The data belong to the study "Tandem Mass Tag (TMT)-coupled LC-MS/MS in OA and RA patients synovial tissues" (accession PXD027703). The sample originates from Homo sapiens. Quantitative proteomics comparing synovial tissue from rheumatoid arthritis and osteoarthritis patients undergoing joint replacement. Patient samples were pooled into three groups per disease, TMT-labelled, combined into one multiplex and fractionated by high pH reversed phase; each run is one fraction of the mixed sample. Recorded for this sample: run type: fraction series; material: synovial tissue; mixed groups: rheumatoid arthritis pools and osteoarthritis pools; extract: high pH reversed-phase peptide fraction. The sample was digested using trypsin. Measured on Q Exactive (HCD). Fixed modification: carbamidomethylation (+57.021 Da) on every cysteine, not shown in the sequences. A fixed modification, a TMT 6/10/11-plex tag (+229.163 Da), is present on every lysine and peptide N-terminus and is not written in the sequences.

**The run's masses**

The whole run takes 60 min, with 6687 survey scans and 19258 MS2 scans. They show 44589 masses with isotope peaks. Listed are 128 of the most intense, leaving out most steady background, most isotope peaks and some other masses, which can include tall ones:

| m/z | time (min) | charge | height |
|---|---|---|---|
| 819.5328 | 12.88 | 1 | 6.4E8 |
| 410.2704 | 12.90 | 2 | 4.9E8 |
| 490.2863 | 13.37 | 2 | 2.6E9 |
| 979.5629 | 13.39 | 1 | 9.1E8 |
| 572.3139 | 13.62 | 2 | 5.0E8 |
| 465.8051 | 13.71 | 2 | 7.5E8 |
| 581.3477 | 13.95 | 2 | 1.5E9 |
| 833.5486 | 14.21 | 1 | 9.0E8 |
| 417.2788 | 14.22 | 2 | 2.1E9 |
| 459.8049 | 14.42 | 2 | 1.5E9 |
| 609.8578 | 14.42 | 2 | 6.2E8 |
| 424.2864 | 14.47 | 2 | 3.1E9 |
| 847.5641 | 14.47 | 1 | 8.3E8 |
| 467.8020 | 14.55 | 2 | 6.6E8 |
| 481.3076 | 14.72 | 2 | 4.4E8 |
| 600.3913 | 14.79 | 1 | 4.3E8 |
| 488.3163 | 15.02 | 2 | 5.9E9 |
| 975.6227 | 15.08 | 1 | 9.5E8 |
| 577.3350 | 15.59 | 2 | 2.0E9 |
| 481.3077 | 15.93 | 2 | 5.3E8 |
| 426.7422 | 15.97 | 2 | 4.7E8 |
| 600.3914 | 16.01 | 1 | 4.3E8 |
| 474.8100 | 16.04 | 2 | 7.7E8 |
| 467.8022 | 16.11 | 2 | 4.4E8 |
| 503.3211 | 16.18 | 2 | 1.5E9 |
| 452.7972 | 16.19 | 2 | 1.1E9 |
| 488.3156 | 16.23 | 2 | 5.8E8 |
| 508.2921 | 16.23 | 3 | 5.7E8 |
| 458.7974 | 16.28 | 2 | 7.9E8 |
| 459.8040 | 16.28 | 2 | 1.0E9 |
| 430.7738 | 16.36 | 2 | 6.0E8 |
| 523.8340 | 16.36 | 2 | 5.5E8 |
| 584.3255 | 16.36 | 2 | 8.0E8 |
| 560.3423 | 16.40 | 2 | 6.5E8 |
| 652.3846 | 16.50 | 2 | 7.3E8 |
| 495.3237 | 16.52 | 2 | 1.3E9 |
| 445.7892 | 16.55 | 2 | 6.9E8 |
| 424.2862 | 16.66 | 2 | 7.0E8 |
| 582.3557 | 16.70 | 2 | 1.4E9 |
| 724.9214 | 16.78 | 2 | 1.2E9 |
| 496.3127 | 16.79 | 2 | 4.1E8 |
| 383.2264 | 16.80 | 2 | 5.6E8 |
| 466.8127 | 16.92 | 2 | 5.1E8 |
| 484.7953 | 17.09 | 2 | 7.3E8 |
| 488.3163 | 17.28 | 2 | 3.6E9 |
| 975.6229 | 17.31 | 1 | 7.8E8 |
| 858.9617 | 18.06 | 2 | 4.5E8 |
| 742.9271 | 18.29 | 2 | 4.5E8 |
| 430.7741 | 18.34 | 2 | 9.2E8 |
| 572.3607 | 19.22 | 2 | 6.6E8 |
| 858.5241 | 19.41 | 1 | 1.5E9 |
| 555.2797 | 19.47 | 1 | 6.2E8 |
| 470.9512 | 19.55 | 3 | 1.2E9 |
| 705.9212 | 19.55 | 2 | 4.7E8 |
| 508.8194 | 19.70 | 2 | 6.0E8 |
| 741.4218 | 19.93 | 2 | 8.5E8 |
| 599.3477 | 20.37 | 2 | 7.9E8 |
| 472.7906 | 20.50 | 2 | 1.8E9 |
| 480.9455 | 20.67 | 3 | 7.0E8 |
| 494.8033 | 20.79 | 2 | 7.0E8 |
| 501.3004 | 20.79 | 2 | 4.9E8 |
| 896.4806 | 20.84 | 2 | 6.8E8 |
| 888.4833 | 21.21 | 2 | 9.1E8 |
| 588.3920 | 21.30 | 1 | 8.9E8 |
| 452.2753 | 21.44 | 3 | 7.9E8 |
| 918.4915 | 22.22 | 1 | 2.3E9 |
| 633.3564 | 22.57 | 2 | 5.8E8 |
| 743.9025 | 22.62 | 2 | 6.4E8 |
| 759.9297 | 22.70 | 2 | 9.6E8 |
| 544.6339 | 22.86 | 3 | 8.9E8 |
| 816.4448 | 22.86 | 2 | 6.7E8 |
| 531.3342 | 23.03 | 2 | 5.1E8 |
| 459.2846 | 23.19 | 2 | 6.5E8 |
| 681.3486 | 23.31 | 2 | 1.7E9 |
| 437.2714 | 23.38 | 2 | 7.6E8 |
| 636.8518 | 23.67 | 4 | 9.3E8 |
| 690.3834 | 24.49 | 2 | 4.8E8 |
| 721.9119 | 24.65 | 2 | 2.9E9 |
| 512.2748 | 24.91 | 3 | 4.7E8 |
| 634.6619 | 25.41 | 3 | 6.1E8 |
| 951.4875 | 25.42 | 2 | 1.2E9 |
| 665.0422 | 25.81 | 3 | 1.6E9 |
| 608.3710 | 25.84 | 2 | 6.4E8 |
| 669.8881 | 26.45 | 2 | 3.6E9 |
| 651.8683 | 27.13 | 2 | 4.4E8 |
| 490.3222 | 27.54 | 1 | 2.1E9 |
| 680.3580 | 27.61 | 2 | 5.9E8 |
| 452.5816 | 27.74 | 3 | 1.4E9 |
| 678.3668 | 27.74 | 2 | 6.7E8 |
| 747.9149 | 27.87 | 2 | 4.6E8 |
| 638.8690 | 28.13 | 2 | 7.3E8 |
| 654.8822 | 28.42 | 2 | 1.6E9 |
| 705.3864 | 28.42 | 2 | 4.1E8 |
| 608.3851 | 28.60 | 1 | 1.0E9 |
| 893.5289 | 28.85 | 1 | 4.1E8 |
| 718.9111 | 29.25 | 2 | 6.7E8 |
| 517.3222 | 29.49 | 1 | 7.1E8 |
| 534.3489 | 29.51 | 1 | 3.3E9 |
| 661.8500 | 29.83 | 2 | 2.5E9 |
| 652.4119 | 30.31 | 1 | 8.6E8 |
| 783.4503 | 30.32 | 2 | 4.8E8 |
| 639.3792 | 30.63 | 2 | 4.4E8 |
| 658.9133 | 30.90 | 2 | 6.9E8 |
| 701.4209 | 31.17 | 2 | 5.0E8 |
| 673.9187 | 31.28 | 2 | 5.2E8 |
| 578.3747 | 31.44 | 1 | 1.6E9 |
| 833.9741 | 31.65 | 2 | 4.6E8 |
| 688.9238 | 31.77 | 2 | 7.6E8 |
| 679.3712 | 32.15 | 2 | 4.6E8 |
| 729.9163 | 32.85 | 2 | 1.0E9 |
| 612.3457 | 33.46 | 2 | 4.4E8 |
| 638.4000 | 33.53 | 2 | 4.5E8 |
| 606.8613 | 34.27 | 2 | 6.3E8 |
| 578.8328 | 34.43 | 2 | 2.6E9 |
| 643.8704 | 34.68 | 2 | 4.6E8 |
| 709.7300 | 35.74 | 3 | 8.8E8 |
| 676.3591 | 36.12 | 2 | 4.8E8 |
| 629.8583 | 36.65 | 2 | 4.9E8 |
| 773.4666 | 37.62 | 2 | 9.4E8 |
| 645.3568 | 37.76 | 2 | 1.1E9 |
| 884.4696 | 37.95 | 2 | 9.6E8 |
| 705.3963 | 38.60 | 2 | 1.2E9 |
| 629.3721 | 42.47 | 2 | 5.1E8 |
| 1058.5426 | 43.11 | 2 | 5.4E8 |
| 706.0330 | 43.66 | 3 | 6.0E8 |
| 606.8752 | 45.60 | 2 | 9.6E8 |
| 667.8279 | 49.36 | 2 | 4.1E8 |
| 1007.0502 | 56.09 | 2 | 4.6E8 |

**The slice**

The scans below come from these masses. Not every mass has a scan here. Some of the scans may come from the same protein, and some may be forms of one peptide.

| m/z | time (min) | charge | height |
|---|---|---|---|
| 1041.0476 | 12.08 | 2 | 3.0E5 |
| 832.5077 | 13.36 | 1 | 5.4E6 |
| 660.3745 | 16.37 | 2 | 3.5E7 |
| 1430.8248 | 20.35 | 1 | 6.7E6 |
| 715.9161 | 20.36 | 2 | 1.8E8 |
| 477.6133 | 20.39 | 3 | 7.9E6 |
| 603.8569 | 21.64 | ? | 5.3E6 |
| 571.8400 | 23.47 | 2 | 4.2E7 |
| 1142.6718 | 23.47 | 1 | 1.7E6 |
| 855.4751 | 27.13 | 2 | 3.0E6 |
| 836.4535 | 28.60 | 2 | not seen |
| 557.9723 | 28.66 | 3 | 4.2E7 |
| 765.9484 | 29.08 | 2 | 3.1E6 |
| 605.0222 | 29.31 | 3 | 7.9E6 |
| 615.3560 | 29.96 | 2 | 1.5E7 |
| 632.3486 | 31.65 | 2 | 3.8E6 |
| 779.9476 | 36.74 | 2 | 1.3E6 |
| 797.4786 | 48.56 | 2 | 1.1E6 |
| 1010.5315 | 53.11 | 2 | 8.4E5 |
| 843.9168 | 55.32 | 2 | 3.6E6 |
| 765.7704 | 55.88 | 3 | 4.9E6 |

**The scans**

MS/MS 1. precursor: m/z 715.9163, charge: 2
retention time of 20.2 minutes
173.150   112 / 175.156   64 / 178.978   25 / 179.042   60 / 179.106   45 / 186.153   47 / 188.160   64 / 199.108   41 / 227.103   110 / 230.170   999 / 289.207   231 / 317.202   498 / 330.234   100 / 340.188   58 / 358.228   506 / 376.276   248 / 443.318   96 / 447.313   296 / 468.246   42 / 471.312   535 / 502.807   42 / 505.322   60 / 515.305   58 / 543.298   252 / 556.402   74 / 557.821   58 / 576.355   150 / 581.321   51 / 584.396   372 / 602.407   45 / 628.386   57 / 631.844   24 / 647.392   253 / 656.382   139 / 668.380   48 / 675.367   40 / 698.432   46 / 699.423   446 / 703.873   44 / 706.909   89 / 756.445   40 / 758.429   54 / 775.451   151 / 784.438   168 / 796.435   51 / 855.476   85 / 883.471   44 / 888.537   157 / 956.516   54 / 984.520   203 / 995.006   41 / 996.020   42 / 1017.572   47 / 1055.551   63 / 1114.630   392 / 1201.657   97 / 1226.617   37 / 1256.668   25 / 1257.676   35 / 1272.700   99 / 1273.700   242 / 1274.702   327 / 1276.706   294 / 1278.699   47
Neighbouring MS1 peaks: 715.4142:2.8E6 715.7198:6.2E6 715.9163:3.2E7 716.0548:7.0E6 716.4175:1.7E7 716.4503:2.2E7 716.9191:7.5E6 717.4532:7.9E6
Matched peaks:
230.170 tag ion
289.207 a1
317.202 b1
340.188 int. PEL
376.276 y1
447.313 y2
468.246 int. PELQ
515.305 a3
543.298 b3
557.821 y8²⁺
576.355 y3
628.386 a4
647.392 y4
656.382 b4
706.909 prec-H2O²⁺
756.445 a5
758.429 y5-NH3
775.451 y5
784.438 b5
855.476 b6
888.537 y6
984.520 b7
1017.572 y7
1055.551 b8
1114.630 y8
Best match: SPELQAEAK (0.99)
Protein: Apolipoprotein A-II (APOA2, P02652)

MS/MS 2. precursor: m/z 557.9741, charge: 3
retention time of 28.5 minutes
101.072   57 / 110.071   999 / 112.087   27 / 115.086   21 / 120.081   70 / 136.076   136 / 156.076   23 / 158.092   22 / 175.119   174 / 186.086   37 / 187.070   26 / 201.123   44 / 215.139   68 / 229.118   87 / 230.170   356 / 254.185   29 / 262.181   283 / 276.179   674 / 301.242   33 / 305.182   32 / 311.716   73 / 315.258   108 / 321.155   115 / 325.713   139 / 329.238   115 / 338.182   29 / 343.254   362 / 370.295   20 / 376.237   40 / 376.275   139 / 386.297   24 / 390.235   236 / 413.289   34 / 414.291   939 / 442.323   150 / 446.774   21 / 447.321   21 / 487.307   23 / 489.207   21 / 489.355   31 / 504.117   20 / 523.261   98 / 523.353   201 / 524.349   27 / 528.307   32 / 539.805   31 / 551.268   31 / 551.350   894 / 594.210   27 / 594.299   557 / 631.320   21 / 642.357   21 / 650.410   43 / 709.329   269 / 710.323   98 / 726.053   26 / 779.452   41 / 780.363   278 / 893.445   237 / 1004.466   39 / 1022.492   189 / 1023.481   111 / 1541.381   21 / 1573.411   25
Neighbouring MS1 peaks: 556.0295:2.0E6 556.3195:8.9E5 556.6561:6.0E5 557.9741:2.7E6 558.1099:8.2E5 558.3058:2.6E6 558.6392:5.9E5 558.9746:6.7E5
Matched peaks:
101.072 imm(Q)
110.071 imm(H)
112.087 imm(R-NH3)
136.076 imm(Y)
158.092 y1-NH3
175.119 y1
186.086 int. GQ
187.070 int. AD
201.123 int. VE-CO
229.118 int. VE
230.170 tag ion
276.179 b3²⁺
315.258 a1
321.155 y2-NH3
325.713 b4²⁺
338.182 y2
343.254 b1
386.297 a2
390.235 b5²⁺
414.291 b2
446.774 b6²⁺
523.261 y4
523.353 a3
539.805 b8²⁺
551.350 b3
594.299 y5
650.410 b4
709.329 y6
779.452 b5
780.363 y7
893.445 y8
1022.492 y9
Best match: IAHVELADAGQYR (0.99)
Protein: Basement membrane-specific heparan sulfate proteoglycan core protein (HSPG2, P98160)

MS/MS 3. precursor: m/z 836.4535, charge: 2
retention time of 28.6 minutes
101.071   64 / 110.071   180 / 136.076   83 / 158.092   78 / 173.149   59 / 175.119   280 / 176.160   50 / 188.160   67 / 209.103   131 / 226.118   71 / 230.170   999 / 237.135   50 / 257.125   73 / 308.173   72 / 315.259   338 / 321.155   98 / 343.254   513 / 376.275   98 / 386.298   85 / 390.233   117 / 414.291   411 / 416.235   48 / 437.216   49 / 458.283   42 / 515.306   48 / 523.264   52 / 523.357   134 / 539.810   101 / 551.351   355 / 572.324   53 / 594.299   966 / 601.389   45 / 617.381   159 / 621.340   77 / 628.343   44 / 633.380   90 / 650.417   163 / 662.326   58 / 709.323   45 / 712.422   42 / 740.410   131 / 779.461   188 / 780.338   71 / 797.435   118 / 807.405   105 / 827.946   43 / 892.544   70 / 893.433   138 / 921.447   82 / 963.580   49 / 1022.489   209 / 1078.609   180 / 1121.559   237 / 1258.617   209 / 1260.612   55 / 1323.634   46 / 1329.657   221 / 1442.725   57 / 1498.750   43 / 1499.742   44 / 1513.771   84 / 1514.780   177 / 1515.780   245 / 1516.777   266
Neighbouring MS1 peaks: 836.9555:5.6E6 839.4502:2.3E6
Same neutral mass as scan 2, in a different charge state and at about the same time. Recurring here: scan 2's b4, b5, b8²⁺, y1, y4, y5, y6 and y9.
Matched peaks:
101.071 imm(Q)
110.071 imm(H)
136.076 imm(Y)
158.092 y1-NH3
175.119 y1
209.103 int. AH
230.170 tag ion
237.135 int. HV
257.125 int. AGQ
308.173 int. AHV
315.259 a1
321.155 y2-NH3
343.254 b1
386.298 a2
414.291 b2
437.216 int. AHVE
523.264 y4
523.357 a3
539.810 b8²⁺
551.351 b3
594.299 y5
650.417 b4
709.323 y6
779.461 b5
827.946 prec-NH3²⁺
892.544 b6
963.580 b7
1022.489 y9
1078.609 b8
1121.559 y10
1258.617 y11
1329.657 y12
Best match: IAHVELADAGQYR (0.99)
Protein: Basement membrane-specific heparan sulfate proteoglycan core protein (HSPG2, P98160)

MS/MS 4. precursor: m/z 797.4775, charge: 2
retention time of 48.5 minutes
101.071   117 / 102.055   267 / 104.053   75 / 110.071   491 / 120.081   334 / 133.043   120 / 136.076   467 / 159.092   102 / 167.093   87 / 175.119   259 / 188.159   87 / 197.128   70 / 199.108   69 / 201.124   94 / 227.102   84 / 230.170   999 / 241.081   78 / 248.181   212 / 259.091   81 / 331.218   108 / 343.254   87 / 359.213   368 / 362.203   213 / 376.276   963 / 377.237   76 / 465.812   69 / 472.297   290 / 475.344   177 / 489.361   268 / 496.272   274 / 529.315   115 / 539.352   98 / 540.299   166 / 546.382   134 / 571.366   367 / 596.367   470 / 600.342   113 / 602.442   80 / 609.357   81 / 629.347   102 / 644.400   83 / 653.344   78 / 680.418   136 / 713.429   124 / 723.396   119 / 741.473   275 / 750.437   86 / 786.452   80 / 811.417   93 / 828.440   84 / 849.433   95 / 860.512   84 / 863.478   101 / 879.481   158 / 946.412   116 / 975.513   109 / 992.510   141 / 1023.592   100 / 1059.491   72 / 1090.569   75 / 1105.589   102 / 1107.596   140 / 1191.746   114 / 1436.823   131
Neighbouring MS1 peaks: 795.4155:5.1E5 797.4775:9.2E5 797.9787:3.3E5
Matched peaks:
102.055 imm(E)
136.076 imm(Y)
230.170 tag ion
331.218 a1
359.213 b1
376.276 y1
472.297 b2
489.361 y2
571.366 b3
602.442 y3
863.478 b5
992.510 b6
1023.592 y6
1105.589 b7
Best match: ELVYEELLK (0.99)
Protein: Inter-alpha-trypsin inhibitor heavy chain H4 (ITIH4, Q14624)

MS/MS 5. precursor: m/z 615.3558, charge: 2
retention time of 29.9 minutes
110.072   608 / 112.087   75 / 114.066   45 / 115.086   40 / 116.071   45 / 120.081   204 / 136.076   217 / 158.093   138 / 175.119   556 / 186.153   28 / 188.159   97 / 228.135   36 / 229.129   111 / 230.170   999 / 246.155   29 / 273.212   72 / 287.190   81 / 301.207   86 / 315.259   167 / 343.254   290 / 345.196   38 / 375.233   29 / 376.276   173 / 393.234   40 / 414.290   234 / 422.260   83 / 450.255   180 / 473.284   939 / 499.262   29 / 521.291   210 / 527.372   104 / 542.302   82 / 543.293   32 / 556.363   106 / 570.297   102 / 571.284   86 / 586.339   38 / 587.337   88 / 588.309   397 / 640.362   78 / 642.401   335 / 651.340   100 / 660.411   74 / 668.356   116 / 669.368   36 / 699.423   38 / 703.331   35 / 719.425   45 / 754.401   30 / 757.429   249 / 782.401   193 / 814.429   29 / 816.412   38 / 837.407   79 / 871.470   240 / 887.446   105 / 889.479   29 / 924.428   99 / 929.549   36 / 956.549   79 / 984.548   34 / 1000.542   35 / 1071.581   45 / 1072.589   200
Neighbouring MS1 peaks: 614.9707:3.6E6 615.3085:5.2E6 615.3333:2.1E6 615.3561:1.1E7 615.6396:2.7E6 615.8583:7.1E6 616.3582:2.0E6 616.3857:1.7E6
Matched peaks:
112.087 imm(R-NH3)
158.093 y1-NH3
175.119 y1
228.135 int. GGL
229.129 y2-NH3
230.170 tag ion
246.155 y2
315.259 a1
343.254 b1
414.290 b2
473.284 y5
527.372 b3
571.284 y6-NH3
588.309 y6
642.401 b4
703.331 y7
757.429 b5
816.412 y8
871.470 b7
887.446 y9
984.548 b8
Best match: LALDN(deam)GGLAR (0.99)
Protein: Inter-alpha-trypsin inhibitor heavy chain H4 (ITIH4, Q14624)

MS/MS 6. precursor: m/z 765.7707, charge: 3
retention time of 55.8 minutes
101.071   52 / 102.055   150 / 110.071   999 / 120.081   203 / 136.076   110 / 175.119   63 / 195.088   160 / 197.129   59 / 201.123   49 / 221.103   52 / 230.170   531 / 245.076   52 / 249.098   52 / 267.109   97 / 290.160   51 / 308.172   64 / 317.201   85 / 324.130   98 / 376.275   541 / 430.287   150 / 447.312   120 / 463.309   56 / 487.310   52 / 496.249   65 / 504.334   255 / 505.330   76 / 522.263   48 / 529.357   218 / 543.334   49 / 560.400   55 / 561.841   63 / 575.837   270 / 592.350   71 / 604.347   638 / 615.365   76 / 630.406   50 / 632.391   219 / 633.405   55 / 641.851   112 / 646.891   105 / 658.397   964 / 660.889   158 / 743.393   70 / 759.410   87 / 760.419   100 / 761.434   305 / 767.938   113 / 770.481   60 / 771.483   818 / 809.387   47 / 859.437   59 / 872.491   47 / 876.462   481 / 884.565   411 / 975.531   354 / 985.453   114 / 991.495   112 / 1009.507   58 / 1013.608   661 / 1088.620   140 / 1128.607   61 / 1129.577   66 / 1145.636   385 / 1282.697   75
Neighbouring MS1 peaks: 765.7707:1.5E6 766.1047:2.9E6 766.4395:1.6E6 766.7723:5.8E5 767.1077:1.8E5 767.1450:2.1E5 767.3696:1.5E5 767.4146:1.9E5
Matched peaks:
101.071 imm(Q)
102.055 imm(E)
110.071 imm(H)
195.088 int. HG
230.170 tag ion
245.076 int. DE
249.098 int. EH-H2O
267.109 int. EH
308.172 int. HGL
317.201 b1
324.130 int. EHG
376.275 y1
430.287 b2
487.310 y2-NH3
504.334 y2
529.357 b3
575.837 b8²⁺
604.347 b9²⁺
615.365 y3-NH3
630.406 a4
632.391 y3
641.851 y9²⁺
658.397 b4
660.889 b10²⁺
761.434 y4
767.938 b12²⁺
771.483 b5
859.437 y5-NH3
876.462 y5
884.565 b6
975.531 y6
1013.608 b7
1088.620 y7
1128.607 y8-NH3
1145.636 y8
1282.697 y9
Best match: SLVEIIEHGLVDEQQK (0.99)
Protein: Splicing factor 3B subunit 1 (SF3B1, O75533)

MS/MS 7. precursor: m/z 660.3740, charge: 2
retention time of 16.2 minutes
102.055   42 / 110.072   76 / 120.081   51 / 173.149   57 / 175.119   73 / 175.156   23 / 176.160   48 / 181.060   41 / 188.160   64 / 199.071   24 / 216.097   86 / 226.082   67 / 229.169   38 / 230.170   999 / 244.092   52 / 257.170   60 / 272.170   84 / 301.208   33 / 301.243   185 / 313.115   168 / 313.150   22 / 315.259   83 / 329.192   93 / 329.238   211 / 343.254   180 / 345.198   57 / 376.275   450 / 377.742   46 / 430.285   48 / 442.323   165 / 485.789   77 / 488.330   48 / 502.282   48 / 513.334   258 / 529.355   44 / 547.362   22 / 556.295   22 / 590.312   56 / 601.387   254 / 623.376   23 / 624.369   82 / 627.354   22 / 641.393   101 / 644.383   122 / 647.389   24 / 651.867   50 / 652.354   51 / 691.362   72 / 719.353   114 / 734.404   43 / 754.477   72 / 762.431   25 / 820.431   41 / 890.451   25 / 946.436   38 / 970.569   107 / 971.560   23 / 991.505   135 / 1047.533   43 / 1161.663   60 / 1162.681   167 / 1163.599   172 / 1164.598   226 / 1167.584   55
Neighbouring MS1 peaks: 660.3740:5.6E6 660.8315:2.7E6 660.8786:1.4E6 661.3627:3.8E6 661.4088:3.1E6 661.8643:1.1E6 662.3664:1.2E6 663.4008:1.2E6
Matched peaks:
102.055 imm(E)
230.170 tag ion
301.243 a1
329.238 b1
376.275 y1
430.285 b2
590.312 b3
601.387 y3
651.867 prec-NH3²⁺
691.362 a4
719.353 b4
890.451 y5
991.505 y6
Best match: VTCEPQK (0.95)
Protein: Integrin alpha-6 (ITGA6, P23229)

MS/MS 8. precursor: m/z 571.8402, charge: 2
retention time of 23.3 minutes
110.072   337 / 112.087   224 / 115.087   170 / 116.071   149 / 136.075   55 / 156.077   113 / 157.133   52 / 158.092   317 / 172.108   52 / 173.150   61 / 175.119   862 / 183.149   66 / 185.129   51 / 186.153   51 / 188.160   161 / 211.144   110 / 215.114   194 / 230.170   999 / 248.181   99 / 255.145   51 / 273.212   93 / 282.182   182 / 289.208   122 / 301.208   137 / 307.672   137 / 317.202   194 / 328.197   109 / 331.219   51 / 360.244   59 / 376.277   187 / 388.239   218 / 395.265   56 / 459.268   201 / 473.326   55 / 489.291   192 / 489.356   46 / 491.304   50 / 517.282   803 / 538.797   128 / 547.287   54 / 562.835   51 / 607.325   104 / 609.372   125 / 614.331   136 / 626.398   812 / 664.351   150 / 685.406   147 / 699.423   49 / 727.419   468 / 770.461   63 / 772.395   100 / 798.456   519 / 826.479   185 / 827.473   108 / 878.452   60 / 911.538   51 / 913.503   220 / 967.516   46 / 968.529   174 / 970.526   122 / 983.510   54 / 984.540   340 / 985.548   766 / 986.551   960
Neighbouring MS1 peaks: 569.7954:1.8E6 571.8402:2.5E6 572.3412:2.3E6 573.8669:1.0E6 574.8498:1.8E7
Matched peaks:
112.087 imm(R-NH3)
157.133 int. LA-CO
158.092 y1-NH3
175.119 y1
183.149 int. PL-CO
185.129 int. LA
211.144 int. PL
215.114 y2-NH3
230.170 tag ion
282.182 int. PLA
289.208 a1
317.202 b1
328.197 y3-NH3
360.244 a2
388.239 b2
395.265 int. PLAL
489.291 a3
517.282 b3
562.835 prec-H2O²⁺
609.372 y6-NH3
614.331 b4
626.398 y6
699.423 a5
727.419 b5
770.461 a6
798.456 b6
826.479 y8
911.538 b7
Best match: SAEPLALGR (0.99)
Protein: Basement membrane-specific heparan sulfate proteoglycan core protein (HSPG2, P98160)

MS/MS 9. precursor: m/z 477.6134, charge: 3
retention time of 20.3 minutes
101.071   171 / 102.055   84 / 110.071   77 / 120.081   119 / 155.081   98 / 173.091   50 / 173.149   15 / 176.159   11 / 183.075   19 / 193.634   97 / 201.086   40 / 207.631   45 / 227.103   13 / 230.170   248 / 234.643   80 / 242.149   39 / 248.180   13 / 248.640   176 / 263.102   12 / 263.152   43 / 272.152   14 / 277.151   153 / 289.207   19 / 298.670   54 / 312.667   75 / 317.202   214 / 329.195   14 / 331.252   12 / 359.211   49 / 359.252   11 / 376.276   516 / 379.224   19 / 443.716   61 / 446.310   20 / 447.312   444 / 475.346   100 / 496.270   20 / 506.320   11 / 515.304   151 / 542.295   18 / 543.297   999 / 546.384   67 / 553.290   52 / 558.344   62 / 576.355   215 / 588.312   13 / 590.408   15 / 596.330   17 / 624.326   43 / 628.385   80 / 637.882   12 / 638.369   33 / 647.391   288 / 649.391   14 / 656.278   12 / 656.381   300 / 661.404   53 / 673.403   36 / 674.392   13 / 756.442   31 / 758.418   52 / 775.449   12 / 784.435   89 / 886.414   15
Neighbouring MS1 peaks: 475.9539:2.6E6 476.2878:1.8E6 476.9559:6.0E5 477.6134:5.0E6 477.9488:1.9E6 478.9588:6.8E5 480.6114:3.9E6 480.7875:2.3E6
Same neutral mass as scan 1, in a different charge state and at about the same time. The peaks in common include scan 1's b3, b4, b5, y1, y2, y3, y4 and y5.
Matched peaks:
101.071 imm(Q)
102.055 imm(E)
173.091 int. AE-CO
183.075 int. AE-H2O
201.086 int. AE
227.103 int. PE
230.170 tag ion
242.149 int. LQ
289.207 a1
317.202 b1
359.252 y1-NH3
376.276 y1
379.224 y5-H2O²⁺
447.312 y2
515.304 a3
543.297 b3
558.344 y3-H2O
576.355 y3
628.385 a4
638.369 b4-H2O
647.391 y4
656.381 b4
756.442 a5
758.418 y5-NH3
775.449 y5
784.435 b5
Best match: SPELQAEAK (0.99)
Protein: Apolipoprotein A-II (APOA2, P02652)
Likely co-fragmented peptide: EHGAFDAVK, 3+, precursor 477.94. Ions: y2 475.346, b2 496.270, y3 546.384, b3 553.290, b4 624.326, y4 661.404

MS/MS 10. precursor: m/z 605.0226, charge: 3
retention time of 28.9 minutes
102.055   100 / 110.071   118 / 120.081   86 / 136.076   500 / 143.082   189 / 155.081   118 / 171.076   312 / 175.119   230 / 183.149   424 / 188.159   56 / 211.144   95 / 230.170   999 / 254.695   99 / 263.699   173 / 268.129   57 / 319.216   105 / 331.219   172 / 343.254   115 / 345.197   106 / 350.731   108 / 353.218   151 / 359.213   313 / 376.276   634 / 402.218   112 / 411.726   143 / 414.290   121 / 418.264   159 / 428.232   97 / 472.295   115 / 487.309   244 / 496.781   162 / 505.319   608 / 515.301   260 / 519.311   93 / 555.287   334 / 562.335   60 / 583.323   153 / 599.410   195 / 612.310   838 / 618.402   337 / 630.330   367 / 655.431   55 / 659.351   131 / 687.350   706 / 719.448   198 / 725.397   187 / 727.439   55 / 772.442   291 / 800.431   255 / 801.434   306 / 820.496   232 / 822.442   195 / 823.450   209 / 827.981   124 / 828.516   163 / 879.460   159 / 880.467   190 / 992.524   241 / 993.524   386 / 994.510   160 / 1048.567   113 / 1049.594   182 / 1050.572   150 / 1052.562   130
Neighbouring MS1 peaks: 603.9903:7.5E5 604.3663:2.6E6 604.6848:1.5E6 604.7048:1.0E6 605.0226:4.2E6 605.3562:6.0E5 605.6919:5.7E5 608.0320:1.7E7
Matched peaks:
102.055 imm(E)
230.170 tag ion
350.731 b2-H2O²⁺
376.276 y1
487.309 y2-H2O
505.319 y2
618.402 y3
719.448 y4
Best match: KMVM(ox)ETIEK as its M+1 isotope (0.30); KM(ox)VMETIEK as its M+1 isotope (0.25)
Protein: Splicing factor 3B subunit 1 (SF3B1, O75533), if the peptide is right

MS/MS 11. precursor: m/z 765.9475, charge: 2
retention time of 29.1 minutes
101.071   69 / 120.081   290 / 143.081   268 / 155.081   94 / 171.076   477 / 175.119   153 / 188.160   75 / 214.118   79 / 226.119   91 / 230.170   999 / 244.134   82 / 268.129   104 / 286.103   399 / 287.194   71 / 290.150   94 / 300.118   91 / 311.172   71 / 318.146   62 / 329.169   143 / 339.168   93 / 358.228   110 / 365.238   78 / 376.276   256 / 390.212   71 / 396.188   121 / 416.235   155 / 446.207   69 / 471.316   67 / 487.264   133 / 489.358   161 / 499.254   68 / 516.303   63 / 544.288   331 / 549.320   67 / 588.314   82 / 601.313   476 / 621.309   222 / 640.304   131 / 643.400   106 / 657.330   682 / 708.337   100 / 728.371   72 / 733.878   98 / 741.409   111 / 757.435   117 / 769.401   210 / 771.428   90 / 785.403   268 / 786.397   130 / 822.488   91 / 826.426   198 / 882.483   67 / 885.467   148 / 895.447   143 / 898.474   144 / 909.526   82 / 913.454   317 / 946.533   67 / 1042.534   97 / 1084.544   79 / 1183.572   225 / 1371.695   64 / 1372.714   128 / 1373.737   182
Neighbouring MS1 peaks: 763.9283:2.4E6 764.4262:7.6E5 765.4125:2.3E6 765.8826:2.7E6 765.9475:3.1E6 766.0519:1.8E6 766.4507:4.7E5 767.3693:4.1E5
Matched peaks:
230.170 tag ion
287.194 b1
358.228 b2
376.276 y1
471.316 b3
489.358 y2
643.400 y4-H2O
757.435 prec-NH3²⁺
771.428 b6
946.533 y7
1042.534 b9
Best match: GAINGEVGDLK (0.90)
Protein: EMILIN-2 (EMILIN2, Q9BXX0)

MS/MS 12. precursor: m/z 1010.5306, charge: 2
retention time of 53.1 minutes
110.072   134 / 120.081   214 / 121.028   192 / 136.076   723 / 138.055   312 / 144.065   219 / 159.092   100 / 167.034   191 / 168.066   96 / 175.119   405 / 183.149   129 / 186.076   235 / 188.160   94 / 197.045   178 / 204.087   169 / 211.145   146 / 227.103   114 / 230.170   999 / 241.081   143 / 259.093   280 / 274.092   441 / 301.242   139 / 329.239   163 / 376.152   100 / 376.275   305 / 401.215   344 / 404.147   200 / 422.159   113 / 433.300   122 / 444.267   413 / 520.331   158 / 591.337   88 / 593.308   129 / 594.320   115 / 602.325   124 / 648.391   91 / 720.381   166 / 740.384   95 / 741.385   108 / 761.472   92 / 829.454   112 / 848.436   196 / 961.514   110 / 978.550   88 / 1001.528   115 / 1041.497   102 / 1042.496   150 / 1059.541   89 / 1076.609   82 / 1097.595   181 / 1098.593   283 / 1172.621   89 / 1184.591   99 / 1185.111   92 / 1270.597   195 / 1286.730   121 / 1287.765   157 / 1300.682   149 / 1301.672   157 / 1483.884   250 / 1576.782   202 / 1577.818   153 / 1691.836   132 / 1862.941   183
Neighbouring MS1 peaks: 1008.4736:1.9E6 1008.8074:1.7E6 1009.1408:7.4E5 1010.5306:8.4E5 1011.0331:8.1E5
Matched peaks:
120.081 imm(F)
175.119 y1
230.170 tag ion
301.242 a1
329.239 b1
444.267 b2
591.337 b3
602.325 y5
720.381 b4
829.454 y7
848.436 b5
961.514 b6
1001.528 prec-H2O²⁺
1059.541 y9
1172.621 y10
1300.682 y11
1576.782 y13
1691.836 y14
Best match: VDFEQLTENLGQLER (0.99)
Protein: FH1/FH2 domain-containing protein 1 (FHOD1, Q9Y613)

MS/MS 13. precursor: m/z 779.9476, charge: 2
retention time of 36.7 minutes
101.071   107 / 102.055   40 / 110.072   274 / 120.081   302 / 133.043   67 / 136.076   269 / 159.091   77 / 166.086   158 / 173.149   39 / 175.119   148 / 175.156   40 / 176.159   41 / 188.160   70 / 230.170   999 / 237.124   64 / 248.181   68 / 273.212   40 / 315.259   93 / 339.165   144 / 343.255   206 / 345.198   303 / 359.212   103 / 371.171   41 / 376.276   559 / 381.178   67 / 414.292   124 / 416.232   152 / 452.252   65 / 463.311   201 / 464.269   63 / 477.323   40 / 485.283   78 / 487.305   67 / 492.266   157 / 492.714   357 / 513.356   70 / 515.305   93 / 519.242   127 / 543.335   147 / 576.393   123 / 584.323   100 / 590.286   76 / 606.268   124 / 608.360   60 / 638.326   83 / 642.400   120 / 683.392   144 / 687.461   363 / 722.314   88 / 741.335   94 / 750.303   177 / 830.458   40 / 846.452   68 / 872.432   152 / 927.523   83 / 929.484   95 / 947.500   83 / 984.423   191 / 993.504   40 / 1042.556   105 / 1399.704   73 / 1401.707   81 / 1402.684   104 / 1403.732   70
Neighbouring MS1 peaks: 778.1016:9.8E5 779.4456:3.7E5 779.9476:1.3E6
Matched peaks:
120.081 imm(F)
230.170 tag ion
345.198 b1
376.276 y1
381.178 int. PPAD
464.269 a2
492.266 b2
687.461 y4
872.432 b6
Best match: DFPPADPTIK (0.90)
Protein: Glutathione S-transferase theta-1 (GSTT1, P30711)

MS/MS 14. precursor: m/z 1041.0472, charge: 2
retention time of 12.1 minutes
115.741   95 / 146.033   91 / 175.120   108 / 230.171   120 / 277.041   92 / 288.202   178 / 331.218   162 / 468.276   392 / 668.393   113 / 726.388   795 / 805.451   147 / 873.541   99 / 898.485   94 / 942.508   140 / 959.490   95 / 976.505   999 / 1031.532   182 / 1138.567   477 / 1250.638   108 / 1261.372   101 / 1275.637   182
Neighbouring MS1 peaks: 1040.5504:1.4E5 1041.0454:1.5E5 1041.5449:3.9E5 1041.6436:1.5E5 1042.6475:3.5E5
Matched peaks:
175.120 y1
230.171 tag ion
288.202 y2
331.218 b1
468.276 b2
668.393 b4
726.388 y6
805.451 b5
942.508 b6
1031.532 prec-H2O²⁺
1275.637 y11
Best match: THVTHHPISDHEATLR as its M+1 isotope (0.50); THVTHHPLSDHEATLR as its M+1 isotope (0.50)
Protein: HLA class I histocompatibility antigen, alpha chain E (HLA-E, P13747) (or a close relative)

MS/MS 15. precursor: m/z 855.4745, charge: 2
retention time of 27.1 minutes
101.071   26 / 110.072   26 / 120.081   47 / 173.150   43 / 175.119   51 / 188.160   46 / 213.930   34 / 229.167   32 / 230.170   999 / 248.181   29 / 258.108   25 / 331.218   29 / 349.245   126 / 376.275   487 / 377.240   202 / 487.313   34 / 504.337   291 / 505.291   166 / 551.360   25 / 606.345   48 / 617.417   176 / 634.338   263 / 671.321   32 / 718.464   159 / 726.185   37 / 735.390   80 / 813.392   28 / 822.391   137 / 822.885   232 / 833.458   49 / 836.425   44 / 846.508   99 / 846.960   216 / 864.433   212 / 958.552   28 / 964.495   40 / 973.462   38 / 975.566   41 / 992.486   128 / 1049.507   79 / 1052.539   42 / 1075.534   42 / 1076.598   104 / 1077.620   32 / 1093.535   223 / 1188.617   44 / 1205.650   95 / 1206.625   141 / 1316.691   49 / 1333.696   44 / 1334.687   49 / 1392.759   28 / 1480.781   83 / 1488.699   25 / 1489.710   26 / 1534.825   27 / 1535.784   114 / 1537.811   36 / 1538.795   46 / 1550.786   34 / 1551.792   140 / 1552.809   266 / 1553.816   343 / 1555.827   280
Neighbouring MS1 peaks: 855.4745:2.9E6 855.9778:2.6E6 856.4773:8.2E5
Matched peaks:
101.071 imm(Q)
120.081 imm(F)
230.170 tag ion
258.108 int. QE
349.245 a1
376.275 y1
377.240 b1
487.313 y2-NH3
504.337 y2
505.291 b2
606.345 a3
617.417 y3
634.338 b3
718.464 y4
735.390 b4
846.508 y5
846.960 prec-NH3²⁺
864.433 b5
958.552 y6-NH3
964.495 a6
975.566 y6
992.486 b6
1075.534 b7-H2O
1076.598 y7
1093.535 b7
1188.617 b8-H2O
1205.650 y8
1206.625 b8
1316.691 b9-H2O
1333.696 y9
1334.687 b9
Best match: FQETEQTIQK (0.99)
Protein: EMILIN-2 (EMILIN2, Q9BXX0)

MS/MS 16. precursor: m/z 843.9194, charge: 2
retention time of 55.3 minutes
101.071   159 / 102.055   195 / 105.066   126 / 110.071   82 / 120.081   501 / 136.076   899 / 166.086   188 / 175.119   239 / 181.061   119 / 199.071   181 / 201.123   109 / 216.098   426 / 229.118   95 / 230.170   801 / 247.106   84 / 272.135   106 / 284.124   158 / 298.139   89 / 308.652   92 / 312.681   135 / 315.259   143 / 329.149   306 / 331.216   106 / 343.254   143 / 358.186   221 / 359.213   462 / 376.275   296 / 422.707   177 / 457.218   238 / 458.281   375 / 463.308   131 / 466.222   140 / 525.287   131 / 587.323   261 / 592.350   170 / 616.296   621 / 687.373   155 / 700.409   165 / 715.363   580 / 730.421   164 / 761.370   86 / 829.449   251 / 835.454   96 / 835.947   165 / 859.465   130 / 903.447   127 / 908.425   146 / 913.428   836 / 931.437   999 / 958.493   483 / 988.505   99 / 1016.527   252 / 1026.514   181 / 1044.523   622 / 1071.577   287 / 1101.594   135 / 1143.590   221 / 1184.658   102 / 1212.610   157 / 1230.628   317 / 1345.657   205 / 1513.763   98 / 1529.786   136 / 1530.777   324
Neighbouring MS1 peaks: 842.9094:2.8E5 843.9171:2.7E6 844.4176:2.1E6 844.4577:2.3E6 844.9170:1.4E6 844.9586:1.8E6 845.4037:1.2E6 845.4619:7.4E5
Matched peaks:
101.071 imm(Q)
102.055 imm(E)
120.081 imm(F)
136.076 imm(Y)
166.086 y1
201.123 int. SL
216.098 int. SQ
229.118 int. VE
230.170 tag ion
329.149 y2
331.216 a1
359.213 b1
616.296 b3
687.373 a4
715.363 b4
903.447 a6
913.428 b6-H2O
931.437 b6
1016.527 a7
1026.514 b7-H2O
1044.523 b7
1143.590 b8
1212.610 b9-H2O
1230.628 b9
Best match: EPCVESLVSQYF (0.99)
Protein: Apolipoprotein A-II (APOA2, P02652)

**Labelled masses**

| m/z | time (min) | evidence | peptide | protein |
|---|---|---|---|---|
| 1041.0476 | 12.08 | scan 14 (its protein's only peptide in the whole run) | THVTHHPISDHEATLR as its M+1 isotope (I or L uncertain) | HLA-E (or a close relative) (rests on one peptide) |
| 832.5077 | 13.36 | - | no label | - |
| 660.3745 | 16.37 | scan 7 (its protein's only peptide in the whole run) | VTCEPQK | ITGA6 (rests on one peptide) |
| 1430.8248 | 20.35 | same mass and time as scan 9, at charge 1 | SPELQAEAK | APOA2 |
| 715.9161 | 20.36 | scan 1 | SPELQAEAK | APOA2 |
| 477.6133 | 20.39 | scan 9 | SPELQAEAK | APOA2 |
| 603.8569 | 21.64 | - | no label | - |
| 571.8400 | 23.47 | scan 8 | SAEPLALGR | HSPG2 |
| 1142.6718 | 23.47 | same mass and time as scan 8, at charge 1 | SAEPLALGR | HSPG2 |
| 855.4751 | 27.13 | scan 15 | FQETEQTIQK | EMILIN2 |
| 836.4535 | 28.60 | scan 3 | IAHVELADAGQYR | HSPG2 |
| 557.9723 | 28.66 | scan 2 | IAHVELADAGQYR | HSPG2 |
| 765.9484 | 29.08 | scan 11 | GAINGEVGDLK | EMILIN2 |
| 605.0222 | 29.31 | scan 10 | KMVM(ox)ETIEK as its M+1 isotope (only a guess) | SF3B1, if the peptide is right |
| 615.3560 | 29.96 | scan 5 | LALDN(deam)GGLAR | ITIH4 |
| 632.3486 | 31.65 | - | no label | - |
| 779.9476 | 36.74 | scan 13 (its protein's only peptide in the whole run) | DFPPADPTIK | GSTT1 (rests on one peptide) |
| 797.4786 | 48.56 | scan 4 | ELVYEELLK | ITIH4 |
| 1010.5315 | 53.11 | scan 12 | VDFEQLTENLGQLER | FHOD1 |
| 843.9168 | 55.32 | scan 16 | EPCVESLVSQYF | APOA2 |
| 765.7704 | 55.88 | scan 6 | SLVEIIEHGLVDEQQK | SF3B1 |

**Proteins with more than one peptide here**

- Scans 1, 9 and 16: 2 peptides of Apolipoprotein A-II (APOA2, P02652). These scans cover residues 27-38 and 54-62 of its 100 residues.
- Scans 2, 3 and 8: 2 peptides of Basement membrane-specific heparan sulfate proteoglycan core protein (HSPG2, P98160). These scans cover residues 3542-3554 and 4004-4012 of its 4391 residues.
- Scans 4 and 5: 2 peptides of Inter-alpha-trypsin inhibitor heavy chain H4 (ITIH4, Q14624). These scans cover residues 143-151 and 429-438 of its 930 residues.
- Scans 11 and 15: 2 peptides of EMILIN-2 (EMILIN2, Q9BXX0). These scans cover residues 477-487 and 594-603 of its 1053 residues.